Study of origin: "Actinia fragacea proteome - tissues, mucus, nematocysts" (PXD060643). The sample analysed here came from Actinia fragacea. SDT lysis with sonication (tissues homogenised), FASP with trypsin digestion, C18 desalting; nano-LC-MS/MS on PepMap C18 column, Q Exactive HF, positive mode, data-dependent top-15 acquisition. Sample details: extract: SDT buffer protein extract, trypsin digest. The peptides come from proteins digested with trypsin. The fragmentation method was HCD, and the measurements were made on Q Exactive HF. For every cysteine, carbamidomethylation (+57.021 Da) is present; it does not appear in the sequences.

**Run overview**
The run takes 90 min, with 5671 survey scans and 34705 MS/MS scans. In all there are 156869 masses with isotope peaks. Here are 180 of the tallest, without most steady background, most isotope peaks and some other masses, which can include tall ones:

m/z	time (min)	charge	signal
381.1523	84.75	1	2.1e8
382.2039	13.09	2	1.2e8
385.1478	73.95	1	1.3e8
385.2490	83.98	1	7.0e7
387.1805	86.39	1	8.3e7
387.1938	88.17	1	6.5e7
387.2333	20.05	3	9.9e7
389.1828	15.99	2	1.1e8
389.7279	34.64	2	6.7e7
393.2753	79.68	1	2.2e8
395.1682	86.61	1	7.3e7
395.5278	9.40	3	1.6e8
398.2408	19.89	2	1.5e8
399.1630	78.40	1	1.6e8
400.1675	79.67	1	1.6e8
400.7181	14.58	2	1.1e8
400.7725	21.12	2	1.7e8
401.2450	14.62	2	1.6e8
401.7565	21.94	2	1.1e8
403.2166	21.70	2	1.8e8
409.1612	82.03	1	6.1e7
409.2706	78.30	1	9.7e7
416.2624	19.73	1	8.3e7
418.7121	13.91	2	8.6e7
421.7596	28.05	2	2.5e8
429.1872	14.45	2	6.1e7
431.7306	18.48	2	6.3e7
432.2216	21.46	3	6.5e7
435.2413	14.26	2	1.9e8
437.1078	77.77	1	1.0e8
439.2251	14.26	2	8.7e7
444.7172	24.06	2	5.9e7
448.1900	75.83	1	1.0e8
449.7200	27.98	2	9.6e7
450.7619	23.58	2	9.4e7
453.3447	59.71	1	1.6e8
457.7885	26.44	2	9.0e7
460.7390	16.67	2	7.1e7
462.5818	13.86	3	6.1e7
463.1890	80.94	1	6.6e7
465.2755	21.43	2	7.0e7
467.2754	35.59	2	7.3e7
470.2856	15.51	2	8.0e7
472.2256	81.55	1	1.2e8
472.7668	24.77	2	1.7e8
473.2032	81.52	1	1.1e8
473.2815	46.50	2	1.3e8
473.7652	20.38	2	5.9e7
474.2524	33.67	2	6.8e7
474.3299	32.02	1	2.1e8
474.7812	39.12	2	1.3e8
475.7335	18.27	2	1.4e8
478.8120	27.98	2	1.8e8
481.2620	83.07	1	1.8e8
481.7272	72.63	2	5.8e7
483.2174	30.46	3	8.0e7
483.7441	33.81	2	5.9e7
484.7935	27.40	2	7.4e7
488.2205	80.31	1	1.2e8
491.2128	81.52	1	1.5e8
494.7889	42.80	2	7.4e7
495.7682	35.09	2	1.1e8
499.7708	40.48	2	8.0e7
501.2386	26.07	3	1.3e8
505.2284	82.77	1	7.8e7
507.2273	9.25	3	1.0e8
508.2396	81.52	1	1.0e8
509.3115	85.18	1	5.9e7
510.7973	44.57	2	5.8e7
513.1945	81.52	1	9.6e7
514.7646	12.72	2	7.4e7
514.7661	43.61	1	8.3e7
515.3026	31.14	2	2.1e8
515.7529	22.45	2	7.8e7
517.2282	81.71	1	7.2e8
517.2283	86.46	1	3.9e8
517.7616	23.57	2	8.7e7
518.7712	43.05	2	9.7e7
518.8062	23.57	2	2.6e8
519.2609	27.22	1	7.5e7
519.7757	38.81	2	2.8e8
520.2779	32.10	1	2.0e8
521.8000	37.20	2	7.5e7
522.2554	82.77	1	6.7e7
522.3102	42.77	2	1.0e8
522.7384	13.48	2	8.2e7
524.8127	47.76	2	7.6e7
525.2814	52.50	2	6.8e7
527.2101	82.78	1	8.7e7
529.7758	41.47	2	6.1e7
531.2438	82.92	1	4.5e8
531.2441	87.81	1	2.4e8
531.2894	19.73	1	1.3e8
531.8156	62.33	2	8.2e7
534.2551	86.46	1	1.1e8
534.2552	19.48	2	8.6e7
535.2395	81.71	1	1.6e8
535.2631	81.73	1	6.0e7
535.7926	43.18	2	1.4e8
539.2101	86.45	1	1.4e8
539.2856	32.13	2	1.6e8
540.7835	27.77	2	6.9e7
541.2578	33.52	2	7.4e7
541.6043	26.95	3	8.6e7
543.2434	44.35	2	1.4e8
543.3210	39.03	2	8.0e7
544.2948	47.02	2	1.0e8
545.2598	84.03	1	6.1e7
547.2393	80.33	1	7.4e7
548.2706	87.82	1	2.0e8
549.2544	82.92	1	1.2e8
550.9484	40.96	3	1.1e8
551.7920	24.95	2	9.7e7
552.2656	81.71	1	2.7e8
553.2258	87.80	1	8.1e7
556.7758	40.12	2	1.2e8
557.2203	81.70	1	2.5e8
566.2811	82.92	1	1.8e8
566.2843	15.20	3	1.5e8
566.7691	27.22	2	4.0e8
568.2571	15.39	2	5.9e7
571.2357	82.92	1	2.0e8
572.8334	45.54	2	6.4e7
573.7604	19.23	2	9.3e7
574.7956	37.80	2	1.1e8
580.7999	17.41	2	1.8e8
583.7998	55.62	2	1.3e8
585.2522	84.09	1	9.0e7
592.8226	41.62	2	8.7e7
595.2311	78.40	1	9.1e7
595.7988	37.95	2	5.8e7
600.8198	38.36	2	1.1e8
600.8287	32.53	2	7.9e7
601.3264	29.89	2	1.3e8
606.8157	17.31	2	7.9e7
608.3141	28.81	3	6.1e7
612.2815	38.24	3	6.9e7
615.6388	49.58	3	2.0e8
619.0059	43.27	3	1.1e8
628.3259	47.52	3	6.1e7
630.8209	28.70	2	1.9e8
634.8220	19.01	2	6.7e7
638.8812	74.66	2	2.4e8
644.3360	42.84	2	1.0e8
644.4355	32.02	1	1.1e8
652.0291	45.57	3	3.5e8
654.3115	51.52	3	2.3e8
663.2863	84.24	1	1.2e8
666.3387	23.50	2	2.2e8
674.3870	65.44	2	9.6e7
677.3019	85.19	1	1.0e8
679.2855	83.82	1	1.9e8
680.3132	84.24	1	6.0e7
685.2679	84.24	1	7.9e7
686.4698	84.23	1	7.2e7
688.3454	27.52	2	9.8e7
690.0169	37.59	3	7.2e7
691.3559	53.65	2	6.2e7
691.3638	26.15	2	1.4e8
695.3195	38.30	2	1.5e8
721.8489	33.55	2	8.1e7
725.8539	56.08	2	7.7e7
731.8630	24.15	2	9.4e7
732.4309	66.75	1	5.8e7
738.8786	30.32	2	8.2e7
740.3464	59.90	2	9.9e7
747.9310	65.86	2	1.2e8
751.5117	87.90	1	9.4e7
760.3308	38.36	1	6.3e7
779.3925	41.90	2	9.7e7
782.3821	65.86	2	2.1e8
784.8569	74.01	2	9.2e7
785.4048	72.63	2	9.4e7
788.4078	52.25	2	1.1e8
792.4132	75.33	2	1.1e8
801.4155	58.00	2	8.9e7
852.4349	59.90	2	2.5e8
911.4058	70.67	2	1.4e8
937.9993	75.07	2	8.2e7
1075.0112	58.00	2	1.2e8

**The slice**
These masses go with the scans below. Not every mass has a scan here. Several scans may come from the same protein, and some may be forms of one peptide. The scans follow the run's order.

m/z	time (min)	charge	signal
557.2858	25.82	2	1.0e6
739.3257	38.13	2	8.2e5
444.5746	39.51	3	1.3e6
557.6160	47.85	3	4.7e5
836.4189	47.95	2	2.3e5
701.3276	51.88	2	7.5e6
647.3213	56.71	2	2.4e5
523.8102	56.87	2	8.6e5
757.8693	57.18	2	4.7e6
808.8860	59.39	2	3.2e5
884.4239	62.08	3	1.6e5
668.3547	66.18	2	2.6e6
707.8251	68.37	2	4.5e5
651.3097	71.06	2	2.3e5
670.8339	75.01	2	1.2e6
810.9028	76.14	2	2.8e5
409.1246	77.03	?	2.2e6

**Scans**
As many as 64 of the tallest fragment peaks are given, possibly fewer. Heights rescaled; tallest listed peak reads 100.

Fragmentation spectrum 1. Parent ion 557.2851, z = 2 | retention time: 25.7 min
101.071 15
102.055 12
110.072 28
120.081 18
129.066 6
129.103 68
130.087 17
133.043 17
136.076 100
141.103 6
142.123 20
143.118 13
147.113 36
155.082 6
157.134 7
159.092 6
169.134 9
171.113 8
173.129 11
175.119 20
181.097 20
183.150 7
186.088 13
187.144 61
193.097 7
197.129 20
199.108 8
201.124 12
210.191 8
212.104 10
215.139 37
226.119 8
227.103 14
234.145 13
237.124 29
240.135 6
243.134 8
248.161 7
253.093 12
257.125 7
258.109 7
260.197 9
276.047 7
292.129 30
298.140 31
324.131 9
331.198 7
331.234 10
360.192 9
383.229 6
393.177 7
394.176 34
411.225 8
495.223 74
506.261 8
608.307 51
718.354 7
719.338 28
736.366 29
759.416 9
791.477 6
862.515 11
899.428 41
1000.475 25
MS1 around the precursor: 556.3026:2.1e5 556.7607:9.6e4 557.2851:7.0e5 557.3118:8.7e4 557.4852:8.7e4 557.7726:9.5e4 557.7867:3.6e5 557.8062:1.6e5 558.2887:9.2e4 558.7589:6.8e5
Annotation: y1 (147.113), y2 (234.145), y3 (394.176), y4 (495.223), y5 (608.307), y6 (736.366), y7 (899.428), y8 (1000.475), b2 (215.139), b4 (506.261), y1-H2O (129.103), y1-NH3 (130.087), y6-H2O (718.354), y6-NH3 (719.338), b2-H2O (197.129), b3-H2O (360.192), a2 (187.144), YQ internal (292.129), TYQ internal (393.177), imm Q (101.071), imm C(cam) (133.043), imm Y (136.076)
Sequence: ITYQITCSK (0.99)
Source protein: Protein mesh-like (LOC116307556, A0A6P8JA75, Actinia tenebrosa)

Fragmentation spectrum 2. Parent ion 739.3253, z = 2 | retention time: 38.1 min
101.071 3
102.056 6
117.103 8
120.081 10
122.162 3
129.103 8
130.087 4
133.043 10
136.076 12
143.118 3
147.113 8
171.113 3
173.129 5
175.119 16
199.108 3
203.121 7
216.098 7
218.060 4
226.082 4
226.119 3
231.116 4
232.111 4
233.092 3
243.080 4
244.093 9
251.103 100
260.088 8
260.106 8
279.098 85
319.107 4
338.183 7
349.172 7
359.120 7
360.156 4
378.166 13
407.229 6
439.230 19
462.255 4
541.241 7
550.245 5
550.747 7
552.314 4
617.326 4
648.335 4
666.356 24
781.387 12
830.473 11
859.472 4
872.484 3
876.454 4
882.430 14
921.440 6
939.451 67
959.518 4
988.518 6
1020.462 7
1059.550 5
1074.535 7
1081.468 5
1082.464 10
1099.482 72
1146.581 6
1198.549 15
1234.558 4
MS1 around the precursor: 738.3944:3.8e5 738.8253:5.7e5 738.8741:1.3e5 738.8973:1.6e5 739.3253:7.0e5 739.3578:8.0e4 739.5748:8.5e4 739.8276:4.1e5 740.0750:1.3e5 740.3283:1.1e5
Annotation: y1 (147.113), y3 (349.172), y4 (462.255), y5 (648.335), y8 (1020.462), y10 (1234.558), b2 (244.093), b3 (359.120), y1-H2O (129.103), y1-NH3 (130.087), b2-H2O (226.082), a2 (216.098), imm E (102.056)
Sequence: NEDVNEEWISDK (0.90)
Source protein: NADH-ubiquinone oxidoreductase 75 kDa subunit, mitochondrial (LOC116299210, A0A6P8I6V2, Actinia tenebrosa)

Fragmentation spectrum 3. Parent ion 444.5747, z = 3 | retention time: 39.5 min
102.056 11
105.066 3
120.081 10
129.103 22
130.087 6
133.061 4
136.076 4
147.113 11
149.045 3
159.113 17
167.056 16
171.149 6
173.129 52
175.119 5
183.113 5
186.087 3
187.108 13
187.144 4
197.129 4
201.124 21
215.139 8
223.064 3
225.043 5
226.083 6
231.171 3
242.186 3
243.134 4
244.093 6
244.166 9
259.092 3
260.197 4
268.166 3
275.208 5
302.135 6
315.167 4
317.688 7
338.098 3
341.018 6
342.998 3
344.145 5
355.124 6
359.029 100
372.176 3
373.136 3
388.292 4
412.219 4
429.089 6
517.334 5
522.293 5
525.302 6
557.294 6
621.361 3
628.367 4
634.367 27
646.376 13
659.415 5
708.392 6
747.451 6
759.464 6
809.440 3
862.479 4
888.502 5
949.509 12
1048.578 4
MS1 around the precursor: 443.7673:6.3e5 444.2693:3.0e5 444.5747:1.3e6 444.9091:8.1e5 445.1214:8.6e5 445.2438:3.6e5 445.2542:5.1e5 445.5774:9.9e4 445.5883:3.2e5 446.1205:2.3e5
Annotation: y1 (147.113), y2 (275.208), y3 (388.292), y4 (517.334), y5 (646.376), y6 (759.464), y7 (888.502), b2 (201.124), y1-H2O (129.103), y1-NH3 (130.087), y5-H2O (628.367), y9-H2O^2+ (557.294), b2-H2O (183.113), a2 (173.129), ENE-H2O internal (355.124), EIE internal (372.176), ENE internal (373.136), imm E (102.056)
Sequence: SLENEIEELKK (0.99)
Source protein: Protein diaphanous homolog 2-like isoform X1 (LOC116294643, A0A6P8HZV1, Actinia tenebrosa)

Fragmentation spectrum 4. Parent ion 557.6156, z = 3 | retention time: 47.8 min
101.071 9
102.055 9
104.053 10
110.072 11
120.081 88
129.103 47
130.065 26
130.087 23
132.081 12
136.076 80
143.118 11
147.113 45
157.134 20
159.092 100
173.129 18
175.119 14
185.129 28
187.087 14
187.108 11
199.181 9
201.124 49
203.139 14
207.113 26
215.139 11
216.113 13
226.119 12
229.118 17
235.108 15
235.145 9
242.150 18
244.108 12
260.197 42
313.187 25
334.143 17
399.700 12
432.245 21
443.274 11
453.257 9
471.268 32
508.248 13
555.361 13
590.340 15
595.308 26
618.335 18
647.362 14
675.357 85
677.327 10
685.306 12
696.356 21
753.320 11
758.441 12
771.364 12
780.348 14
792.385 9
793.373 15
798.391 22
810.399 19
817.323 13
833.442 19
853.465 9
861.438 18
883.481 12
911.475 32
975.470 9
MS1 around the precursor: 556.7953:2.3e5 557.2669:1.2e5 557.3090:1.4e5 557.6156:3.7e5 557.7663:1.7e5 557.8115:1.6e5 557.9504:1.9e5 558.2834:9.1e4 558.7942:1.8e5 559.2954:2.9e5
Annotation: y1 (147.113), y2 (260.197), y4 (432.245), y5 (595.308), y6 (696.356), y7 (810.399), b4 (471.268), b5 (618.335), b6 (675.357), b7 (861.438), b8 (975.470), y1-H2O (129.103), y1-NH3 (130.087), y7-H2O (792.385), y7-NH3 (793.373), b4-H2O (453.257), a4 (443.274), a5 (590.340), a6 (647.362), a7 (833.442), DL-CO internal (201.124), SF-CO internal (207.113), GW-CO internal (216.113), DL internal (229.118), SF internal (235.108), GW internal (244.108), imm F (120.081), imm Y (136.076), imm W (159.092)
Sequence: RLNSFGWNTYGDLK (0.99)
Source protein: Uncharacterized protein LOC116302857 (LOC116302857, A0A6P8IM76, Actinia tenebrosa)

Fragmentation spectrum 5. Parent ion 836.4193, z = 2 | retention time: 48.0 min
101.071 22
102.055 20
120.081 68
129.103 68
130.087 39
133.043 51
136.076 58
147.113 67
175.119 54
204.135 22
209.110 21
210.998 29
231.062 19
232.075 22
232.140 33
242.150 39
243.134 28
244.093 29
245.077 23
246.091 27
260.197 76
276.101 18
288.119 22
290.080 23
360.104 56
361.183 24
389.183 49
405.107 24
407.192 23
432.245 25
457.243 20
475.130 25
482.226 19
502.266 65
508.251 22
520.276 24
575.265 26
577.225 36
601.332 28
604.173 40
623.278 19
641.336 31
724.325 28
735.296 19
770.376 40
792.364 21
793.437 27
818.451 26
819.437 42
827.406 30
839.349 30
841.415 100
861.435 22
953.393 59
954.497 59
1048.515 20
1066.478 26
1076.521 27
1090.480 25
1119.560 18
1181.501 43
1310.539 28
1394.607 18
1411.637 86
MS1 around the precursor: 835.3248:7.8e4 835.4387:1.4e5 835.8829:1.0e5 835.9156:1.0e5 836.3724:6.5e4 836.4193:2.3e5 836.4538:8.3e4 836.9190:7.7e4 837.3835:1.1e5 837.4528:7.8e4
Annotation: y1 (147.113), y2 (260.197), y4 (432.245), b7 (861.435), b9 (1076.521), b12 (1411.637), y1-H2O (129.103), y1-NH3 (130.087), b12-NH3 (1394.607), parent-NH3^2+ (827.406), imm F (120.081), imm Y (136.076)
Sequence: RLNSFGWNTYGDLK with an M+1 precursor (0.85)
Source protein: Uncharacterized protein LOC116302857 (LOC116302857, A0A6P8IM76, Actinia tenebrosa)

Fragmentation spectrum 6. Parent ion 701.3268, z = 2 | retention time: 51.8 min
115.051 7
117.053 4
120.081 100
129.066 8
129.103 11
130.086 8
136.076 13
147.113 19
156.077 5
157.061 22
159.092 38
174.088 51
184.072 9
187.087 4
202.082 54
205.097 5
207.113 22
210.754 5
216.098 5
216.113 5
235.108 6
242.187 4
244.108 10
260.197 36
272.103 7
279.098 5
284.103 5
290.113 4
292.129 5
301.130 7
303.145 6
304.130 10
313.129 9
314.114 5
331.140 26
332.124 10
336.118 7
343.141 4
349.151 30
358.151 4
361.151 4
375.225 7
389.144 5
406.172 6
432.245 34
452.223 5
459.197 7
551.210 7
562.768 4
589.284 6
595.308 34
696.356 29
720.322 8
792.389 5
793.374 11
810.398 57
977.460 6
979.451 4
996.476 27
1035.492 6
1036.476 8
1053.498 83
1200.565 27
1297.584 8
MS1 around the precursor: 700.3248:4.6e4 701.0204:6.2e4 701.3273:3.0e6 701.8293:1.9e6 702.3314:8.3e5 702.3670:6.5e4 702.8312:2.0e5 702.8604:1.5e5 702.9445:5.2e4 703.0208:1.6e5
Relative to scan 4, this peptide measures about 269.19 Da lighter. Shared peaks include scan 4's y1, y2, y4, y5, y6 and y7. Moved by the same mass: that scan's b4 to 202.082 (b2 here), b5 to 349.151 (b3 here), b6 to 406.172 (b4 here).
Annotation: y1 (147.113), y2 (260.197), y3 (375.225), y4 (432.245), y5 (595.308), y6 (696.356), y7 (810.398), y8 (996.476), y9 (1053.498), y10 (1200.565), b2 (202.082), b3 (349.151), b4 (406.172), y1-H2O (129.103), y1-NH3 (130.086), y2-H2O (242.187), y7-H2O (792.389), y7-NH3 (793.374), y8-NH3 (979.451), y9-H2O (1035.492), y9-NH3 (1036.476), b2-H2O (184.072), b3-H2O (331.140), b3-NH3 (332.124), b4-NH3 (389.144), a2 (174.088), FG internal (205.097), SF-CO internal (207.113), NT internal (216.098), GW-CO internal (216.113), SF internal (235.108), GW internal (244.108), SFG internal (292.129), WN internal (301.130), YGD internal (336.118), GWN internal (358.151), GWNT internal (459.197), imm F (120.081), imm Y (136.076), imm W (159.092)
Sequence: NSFGWNTYGDLK (0.99)
Source protein: Uncharacterized protein LOC116302857 (LOC116302857, A0A6P8IM76, Actinia tenebrosa)

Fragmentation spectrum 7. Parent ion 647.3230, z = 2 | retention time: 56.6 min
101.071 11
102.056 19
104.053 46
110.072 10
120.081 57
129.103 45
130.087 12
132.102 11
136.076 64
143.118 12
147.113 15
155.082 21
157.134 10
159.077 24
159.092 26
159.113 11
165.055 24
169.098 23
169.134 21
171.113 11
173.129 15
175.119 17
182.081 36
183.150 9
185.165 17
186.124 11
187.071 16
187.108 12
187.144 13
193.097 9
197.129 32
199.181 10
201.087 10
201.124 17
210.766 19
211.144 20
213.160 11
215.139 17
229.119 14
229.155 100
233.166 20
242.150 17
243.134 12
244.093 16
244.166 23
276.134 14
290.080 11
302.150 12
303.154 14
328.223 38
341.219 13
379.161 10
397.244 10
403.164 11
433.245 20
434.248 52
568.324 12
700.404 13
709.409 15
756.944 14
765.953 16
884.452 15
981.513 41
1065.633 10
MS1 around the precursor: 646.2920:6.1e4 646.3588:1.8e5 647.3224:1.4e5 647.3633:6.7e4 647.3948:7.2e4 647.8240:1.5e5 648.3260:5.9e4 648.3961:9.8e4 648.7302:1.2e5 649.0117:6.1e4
Annotation: y1 (182.081), b2 (186.124), b5 (568.324), b9 (981.513), b2-NH3 (169.098), imm E (102.056), imm M (104.053), imm Y (136.076), imm W (159.092)
Sequence: KGPWVLEGNMY (0.80)
Source protein: Uncharacterized protein LOC116302857 (LOC116302857, A0A6P8IM76, Actinia tenebrosa), if the peptide is right

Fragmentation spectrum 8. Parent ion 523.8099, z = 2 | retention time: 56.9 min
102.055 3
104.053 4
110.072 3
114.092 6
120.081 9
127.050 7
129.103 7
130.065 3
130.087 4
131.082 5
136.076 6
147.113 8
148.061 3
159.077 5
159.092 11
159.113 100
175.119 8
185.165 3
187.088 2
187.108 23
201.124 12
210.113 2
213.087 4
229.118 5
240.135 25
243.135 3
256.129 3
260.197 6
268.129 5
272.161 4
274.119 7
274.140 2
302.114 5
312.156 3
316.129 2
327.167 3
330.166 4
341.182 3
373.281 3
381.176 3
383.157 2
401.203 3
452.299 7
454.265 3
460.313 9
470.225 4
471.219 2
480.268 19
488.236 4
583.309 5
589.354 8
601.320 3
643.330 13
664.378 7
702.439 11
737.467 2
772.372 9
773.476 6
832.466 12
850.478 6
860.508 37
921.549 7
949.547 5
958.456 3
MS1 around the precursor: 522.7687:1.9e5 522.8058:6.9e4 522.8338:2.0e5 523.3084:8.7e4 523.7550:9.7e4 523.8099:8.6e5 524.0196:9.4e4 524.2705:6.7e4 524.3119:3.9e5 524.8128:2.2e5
Annotation: y1 (147.113), y2 (260.197), y3 (373.281), y4 (460.313), y5 (589.354), y6 (702.439), y7 (773.476), y8 (860.508), b2 (187.108), b3 (274.140), y1-H2O (129.103), y1-NH3 (130.087), b3-H2O (256.129), b4-H2O (327.167), a2 (159.113), SA-CO internal (131.082), SA internal (159.077), SL internal (201.124), LE internal (243.135), SAL internal (272.161), LES-H2O internal (312.156), LES internal (330.166), SALE internal (401.203), imm E (102.055)
Sequence: SVSALESLLK (0.99)
Source protein: Protein diaphanous homolog 2-like isoform X1 (LOC116294643, A0A6P8HZV1, Actinia tenebrosa)

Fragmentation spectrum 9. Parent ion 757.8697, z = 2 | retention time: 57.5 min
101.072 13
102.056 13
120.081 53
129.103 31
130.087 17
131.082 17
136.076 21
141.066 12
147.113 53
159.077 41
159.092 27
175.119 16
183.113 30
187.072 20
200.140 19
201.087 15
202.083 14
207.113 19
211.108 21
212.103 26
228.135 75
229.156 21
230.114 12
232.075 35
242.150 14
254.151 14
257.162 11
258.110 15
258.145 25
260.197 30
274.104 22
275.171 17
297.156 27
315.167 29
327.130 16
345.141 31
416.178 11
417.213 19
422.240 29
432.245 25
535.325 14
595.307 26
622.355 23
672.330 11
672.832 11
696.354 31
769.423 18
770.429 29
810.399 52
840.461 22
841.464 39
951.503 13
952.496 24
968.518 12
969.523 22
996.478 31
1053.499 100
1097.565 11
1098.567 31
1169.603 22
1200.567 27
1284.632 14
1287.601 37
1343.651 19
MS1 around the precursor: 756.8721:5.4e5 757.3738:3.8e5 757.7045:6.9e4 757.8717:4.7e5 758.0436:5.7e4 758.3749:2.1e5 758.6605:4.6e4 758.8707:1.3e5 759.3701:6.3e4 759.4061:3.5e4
Against scan 6, the neutral mass is about 113.09 Da heavier. Recurring here: that scan's y2, y4, y5, y6, y7, y8, y9 and y10. Shifted by that mass: scan 6's b2 to 315.167 (b3 here).
Annotation: y1 (147.113), y2 (260.197), y4 (432.245), y5 (595.307), y6 (696.354), y7 (810.399), y8 (996.478), y9 (1053.499), y10 (1200.567), y11 (1287.601), b2 (228.135), b3 (315.167), y1-H2O (129.103), y1-NH3 (130.087), b2-NH3 (211.108), b3-H2O (297.156), a2 (200.140), NS internal (202.083), imm F (120.081), imm Y (136.076), imm W (159.092)
Sequence: LNSFGWNTYGDLK (0.99)
Source protein: Uncharacterized protein LOC116302857 (LOC116302857, A0A6P8IM76, Actinia tenebrosa)

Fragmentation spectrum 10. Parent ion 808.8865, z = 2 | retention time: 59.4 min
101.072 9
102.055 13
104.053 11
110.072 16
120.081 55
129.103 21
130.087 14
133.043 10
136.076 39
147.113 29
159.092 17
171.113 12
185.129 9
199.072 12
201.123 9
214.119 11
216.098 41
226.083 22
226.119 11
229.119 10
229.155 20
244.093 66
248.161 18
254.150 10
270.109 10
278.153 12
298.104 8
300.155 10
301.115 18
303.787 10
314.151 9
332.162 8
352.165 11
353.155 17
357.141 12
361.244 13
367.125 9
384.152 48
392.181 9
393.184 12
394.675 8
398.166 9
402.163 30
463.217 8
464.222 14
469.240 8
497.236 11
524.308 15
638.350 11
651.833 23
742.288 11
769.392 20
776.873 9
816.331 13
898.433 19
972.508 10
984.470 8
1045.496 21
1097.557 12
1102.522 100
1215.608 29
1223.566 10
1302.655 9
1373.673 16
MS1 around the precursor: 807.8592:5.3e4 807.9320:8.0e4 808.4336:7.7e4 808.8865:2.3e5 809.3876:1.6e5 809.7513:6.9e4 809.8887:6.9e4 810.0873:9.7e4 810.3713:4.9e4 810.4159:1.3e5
Annotation: y1 (147.113), y2 (248.161), y3 (361.244), y4 (524.308), y5 (638.350), y6 (769.392), y7 (898.433), y8 (1045.496), y9 (1102.522), y10 (1215.608), y12 (1373.673), b2 (244.093), b3 (301.115), b4 (402.163), y1-H2O (129.103), y1-NH3 (130.087), b2-H2O (226.083), b4-H2O (384.152), b5-H2O (497.236), a2 (216.098), IG internal (171.113), imm E (102.055), imm M (104.053), imm F (120.081), imm Y (136.076)
Sequence: NEGTIGFEMNYLTK (0.99)
Source protein: Protein diaphanous homolog 2-like isoform X1 (LOC116294643, A0A6P8HZV1, Actinia tenebrosa)

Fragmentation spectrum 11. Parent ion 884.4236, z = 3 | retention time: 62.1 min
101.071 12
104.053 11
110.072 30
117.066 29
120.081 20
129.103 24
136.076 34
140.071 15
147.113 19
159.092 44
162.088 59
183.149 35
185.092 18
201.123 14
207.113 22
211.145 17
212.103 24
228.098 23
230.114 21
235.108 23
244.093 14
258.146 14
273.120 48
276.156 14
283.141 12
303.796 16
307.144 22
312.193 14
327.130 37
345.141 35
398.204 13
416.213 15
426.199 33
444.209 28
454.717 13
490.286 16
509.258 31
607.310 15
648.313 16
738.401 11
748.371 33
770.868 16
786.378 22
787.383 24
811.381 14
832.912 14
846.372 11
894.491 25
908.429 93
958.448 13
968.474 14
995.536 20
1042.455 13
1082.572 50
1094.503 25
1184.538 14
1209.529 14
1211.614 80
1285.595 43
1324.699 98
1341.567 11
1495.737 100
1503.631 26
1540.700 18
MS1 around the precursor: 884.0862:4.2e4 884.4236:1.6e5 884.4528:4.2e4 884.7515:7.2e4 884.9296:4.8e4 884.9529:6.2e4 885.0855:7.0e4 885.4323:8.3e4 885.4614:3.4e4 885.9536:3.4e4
Annotation: y1 (147.113), y2 (307.144), y5 (648.313), y6 (811.381), y7 (908.429), y7^2+ (454.717), y8 (1094.503), y9 (1209.529), y11 (1503.631), y16^2+ (1042.455), b2 (230.114), y1-H2O (129.103), b2-H2O (212.103), b3-H2O (283.141), b10-H2O^2+ (509.258), b14-NH3 (1540.700), b14-NH3^2+ (770.868), a1 (101.071), PLT internal (312.193), imm M (104.053), imm H (110.072), imm Y (136.076), imm W (159.092)
Sequence: QTAGPLTTQHIYMDWPYNNLCK (0.90)
Source protein: Uncharacterized protein LOC116302857 (LOC116302857, A0A6P8IM76, Actinia tenebrosa)

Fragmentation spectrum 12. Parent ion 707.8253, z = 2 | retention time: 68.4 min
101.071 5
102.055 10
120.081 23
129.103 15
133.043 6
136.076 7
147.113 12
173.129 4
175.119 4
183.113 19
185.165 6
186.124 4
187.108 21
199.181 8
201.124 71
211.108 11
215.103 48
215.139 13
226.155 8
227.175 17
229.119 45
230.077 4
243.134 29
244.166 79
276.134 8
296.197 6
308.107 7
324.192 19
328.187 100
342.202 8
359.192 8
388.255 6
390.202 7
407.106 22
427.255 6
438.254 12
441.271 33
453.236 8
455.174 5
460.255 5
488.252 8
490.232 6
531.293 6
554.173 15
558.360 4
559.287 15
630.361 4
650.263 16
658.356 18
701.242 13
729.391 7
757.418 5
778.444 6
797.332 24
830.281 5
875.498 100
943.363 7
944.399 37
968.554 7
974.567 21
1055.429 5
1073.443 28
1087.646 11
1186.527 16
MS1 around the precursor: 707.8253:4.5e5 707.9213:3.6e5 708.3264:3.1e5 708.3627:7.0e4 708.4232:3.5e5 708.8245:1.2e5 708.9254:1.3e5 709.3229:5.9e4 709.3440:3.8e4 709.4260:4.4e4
Annotation: y1 (147.113), y2 (244.166), y3 (359.192), y4 (490.232), y5 (650.263), y6 (797.332), y7 (944.399), y8 (1073.443), y9 (1186.527), b2 (229.119), b3 (342.202), y1-H2O (129.103), y2-H2O (226.155), y8-H2O (1055.429), b2-H2O (211.108), b3-H2O (324.192), b4-H2O (453.236), a1 (102.055), a2 (201.124), LEF internal (390.202), CMD internal (407.106), FFC internal (455.174), FCMD internal (554.173), imm F (120.081), imm C(cam) (133.043)
Sequence: EVLEFFCMDPK (0.99)
Source protein: Protein diaphanous homolog 2-like isoform X1 (LOC116294643, A0A6P8HZV1, Actinia tenebrosa)
Probably mixed in: DVIIVPGYGLAVAK, 2+, precursor 707.92. Ions: b2 (215.103), b3 (328.187), y4 (388.255), b4 (441.271), y6 (558.360), y8 (778.444), y9 (875.498), y10 (974.567), y11 (1087.646)

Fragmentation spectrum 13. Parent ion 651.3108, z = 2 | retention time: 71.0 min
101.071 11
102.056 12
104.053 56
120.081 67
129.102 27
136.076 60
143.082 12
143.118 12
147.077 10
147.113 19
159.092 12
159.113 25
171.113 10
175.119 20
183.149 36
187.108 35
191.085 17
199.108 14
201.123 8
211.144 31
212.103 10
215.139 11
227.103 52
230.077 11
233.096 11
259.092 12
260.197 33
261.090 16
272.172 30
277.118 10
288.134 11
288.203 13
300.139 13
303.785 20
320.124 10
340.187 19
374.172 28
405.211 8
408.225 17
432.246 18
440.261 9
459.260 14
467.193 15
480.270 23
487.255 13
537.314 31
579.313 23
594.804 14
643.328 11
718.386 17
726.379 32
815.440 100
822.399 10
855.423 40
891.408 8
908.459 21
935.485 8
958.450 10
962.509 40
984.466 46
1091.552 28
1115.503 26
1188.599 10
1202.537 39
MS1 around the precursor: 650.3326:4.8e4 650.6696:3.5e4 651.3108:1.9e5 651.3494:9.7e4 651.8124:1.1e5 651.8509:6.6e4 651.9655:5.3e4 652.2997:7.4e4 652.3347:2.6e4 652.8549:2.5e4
Annotation: y1 (147.113), y2 (260.197), y4 (432.246), y5 (579.313), y6 (726.379), y7 (855.423), y8 (984.466), y9 (1115.503), y10 (1202.537), b2 (187.108), y1-H2O (129.102), b3-H2O (300.139), a2 (159.113), FGD internal (320.124), FFGD internal (467.193), imm E (102.056), imm M (104.053), imm F (120.081)
Sequence: VSMEEFFGDLK (0.99)
Source protein: Protein diaphanous homolog 2-like isoform X1 (LOC116294643, A0A6P8HZV1, Actinia tenebrosa)

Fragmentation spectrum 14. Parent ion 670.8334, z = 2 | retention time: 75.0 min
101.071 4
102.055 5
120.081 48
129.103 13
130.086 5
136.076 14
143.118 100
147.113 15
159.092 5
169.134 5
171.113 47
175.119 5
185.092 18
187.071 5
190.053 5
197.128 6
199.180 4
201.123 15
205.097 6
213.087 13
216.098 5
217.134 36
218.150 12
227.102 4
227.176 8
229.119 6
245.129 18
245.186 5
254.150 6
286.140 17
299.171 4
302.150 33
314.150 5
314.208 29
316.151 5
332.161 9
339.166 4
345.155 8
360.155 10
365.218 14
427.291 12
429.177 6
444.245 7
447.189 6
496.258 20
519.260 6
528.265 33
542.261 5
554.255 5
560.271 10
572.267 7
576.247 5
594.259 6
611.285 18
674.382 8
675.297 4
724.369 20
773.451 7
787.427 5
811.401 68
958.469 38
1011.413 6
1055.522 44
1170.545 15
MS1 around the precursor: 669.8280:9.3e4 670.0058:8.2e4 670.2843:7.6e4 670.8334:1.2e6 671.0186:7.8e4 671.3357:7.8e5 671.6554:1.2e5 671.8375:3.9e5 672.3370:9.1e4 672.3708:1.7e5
Annotation: y1 (147.113), y2 (218.150), y3 (365.218), y4 (496.258), y5 (611.285), y6 (724.369), y7 (811.401), y8 (958.469), y9 (1055.522), y9^2+ (528.265), y10 (1170.545), b2 (171.113), b3 (286.140), y1-H2O (129.103), y1-NH3 (130.086), y2-NH3 (201.123), y5-NH3 (594.259), y9-H2O^2+ (519.260), a2 (143.118), DP-CO internal (185.092), DP internal (213.087), PF-CO internal (217.134), ID internal (229.119), PF internal (245.129), PFS-H2O internal (314.150), SLD internal (316.151), PFS internal (332.161), DPF internal (360.155), DPFS internal (447.189), PFSLD internal (560.271), imm F (120.081)
Sequence: GIDPFSLDMFAK (0.99)
Source protein: T-complex protein 1 subunit zeta-like (LOC116290380, A0A6P8HKX7, Actinia tenebrosa)

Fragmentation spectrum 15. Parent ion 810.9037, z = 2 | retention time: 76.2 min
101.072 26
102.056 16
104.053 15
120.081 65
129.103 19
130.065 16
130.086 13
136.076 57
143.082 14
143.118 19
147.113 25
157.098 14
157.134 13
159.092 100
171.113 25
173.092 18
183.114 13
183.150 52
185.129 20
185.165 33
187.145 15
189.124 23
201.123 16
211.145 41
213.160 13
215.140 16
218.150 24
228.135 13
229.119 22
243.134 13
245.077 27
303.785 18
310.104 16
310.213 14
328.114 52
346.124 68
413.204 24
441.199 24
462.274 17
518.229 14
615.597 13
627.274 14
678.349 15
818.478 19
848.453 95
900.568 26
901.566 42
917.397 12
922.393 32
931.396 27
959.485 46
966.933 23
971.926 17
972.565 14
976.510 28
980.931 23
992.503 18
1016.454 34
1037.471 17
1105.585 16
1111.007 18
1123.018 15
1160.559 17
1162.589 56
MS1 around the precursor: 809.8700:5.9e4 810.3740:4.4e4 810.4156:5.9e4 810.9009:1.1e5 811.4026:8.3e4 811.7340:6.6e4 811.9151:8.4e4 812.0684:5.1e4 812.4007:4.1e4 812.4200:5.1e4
Annotation: y1 (147.113), y2 (218.150), y4 (462.274), y6 (678.349), y8 (848.453), y9 (976.510), y10 (1162.589), b2 (245.077), b3 (346.124), y1-H2O (129.103), y1-NH3 (130.086), y2-NH3 (201.123), y9-NH3 (959.485), b3-H2O (328.114), b4-H2O (441.199), b5-H2O (627.274), a1 (102.056), imm Q (101.072), imm M (104.053), imm W (159.092)
Sequence: EDTLWQGLTDMLAK (0.99)
Source protein: 3-ketoacyl-CoA thiolase, mitochondrial-like (LOC116307168, A0A6P8J7X2, Actinia tenebrosa)

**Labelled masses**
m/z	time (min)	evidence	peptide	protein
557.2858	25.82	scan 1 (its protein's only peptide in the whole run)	ITYQITCSK	Protein mesh-like (A0A6P8JA75) (rests on one peptide)
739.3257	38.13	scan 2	NEDVNEEWISDK	NADH-ubiquinone oxidoreductase 75 kDa subunit, mitochondrial (A0A6P8I6V2)
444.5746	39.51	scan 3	SLENEIEELKK	Protein diaphanous homolog 2-like isoform X1 (A0A6P8HZV1)
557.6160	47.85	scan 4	RLNSFGWNTYGDLK	Uncharacterized protein LOC116302857 (A0A6P8IM76)
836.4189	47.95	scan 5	RLNSFGWNTYGDLK with an M+1 precursor	Uncharacterized protein LOC116302857 (A0A6P8IM76)
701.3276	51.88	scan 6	NSFGWNTYGDLK	Uncharacterized protein LOC116302857 (A0A6P8IM76)
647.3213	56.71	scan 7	KGPWVLEGNMY (uncertain)	Uncharacterized protein LOC116302857 (A0A6P8IM76), if the peptide is right
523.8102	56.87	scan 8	SVSALESLLK	Protein diaphanous homolog 2-like isoform X1 (A0A6P8HZV1)
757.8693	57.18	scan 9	LNSFGWNTYGDLK	Uncharacterized protein LOC116302857 (A0A6P8IM76)
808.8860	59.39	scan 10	NEGTIGFEMNYLTK	Protein diaphanous homolog 2-like isoform X1 (A0A6P8HZV1)
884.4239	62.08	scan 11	QTAGPLTTQHIYMDWPYNNLCK	Uncharacterized protein LOC116302857 (A0A6P8IM76)
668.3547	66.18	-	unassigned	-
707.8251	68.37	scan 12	EVLEFFCMDPK	Protein diaphanous homolog 2-like isoform X1 (A0A6P8HZV1)
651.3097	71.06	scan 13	VSMEEFFGDLK	Protein diaphanous homolog 2-like isoform X1 (A0A6P8HZV1)
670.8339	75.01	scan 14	GIDPFSLDMFAK	T-complex protein 1 subunit zeta-like (A0A6P8HKX7)
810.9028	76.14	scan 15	EDTLWQGLTDMLAK	3-ketoacyl-CoA thiolase, mitochondrial-like (A0A6P8J7X2)
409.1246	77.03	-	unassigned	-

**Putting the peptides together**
- Scans 3, 8, 10, 12 and 13: 5 peptides of Protein diaphanous homolog 2-like isoform X1 (LOC116294643, A0A6P8HZV1, Actinia tenebrosa). These scans cover residues 491-501, 730-739, 836-849, 960-970 and 972-982 of its 1141 residues.
- Scans 4, 5, 6, 9 and 11: 4 peptides of Uncharacterized protein LOC116302857 (LOC116302857, A0A6P8IM76, Actinia tenebrosa). These scans cover residues 201-214 and 240-261 of its 265 residues. Scan 7 may belong here too.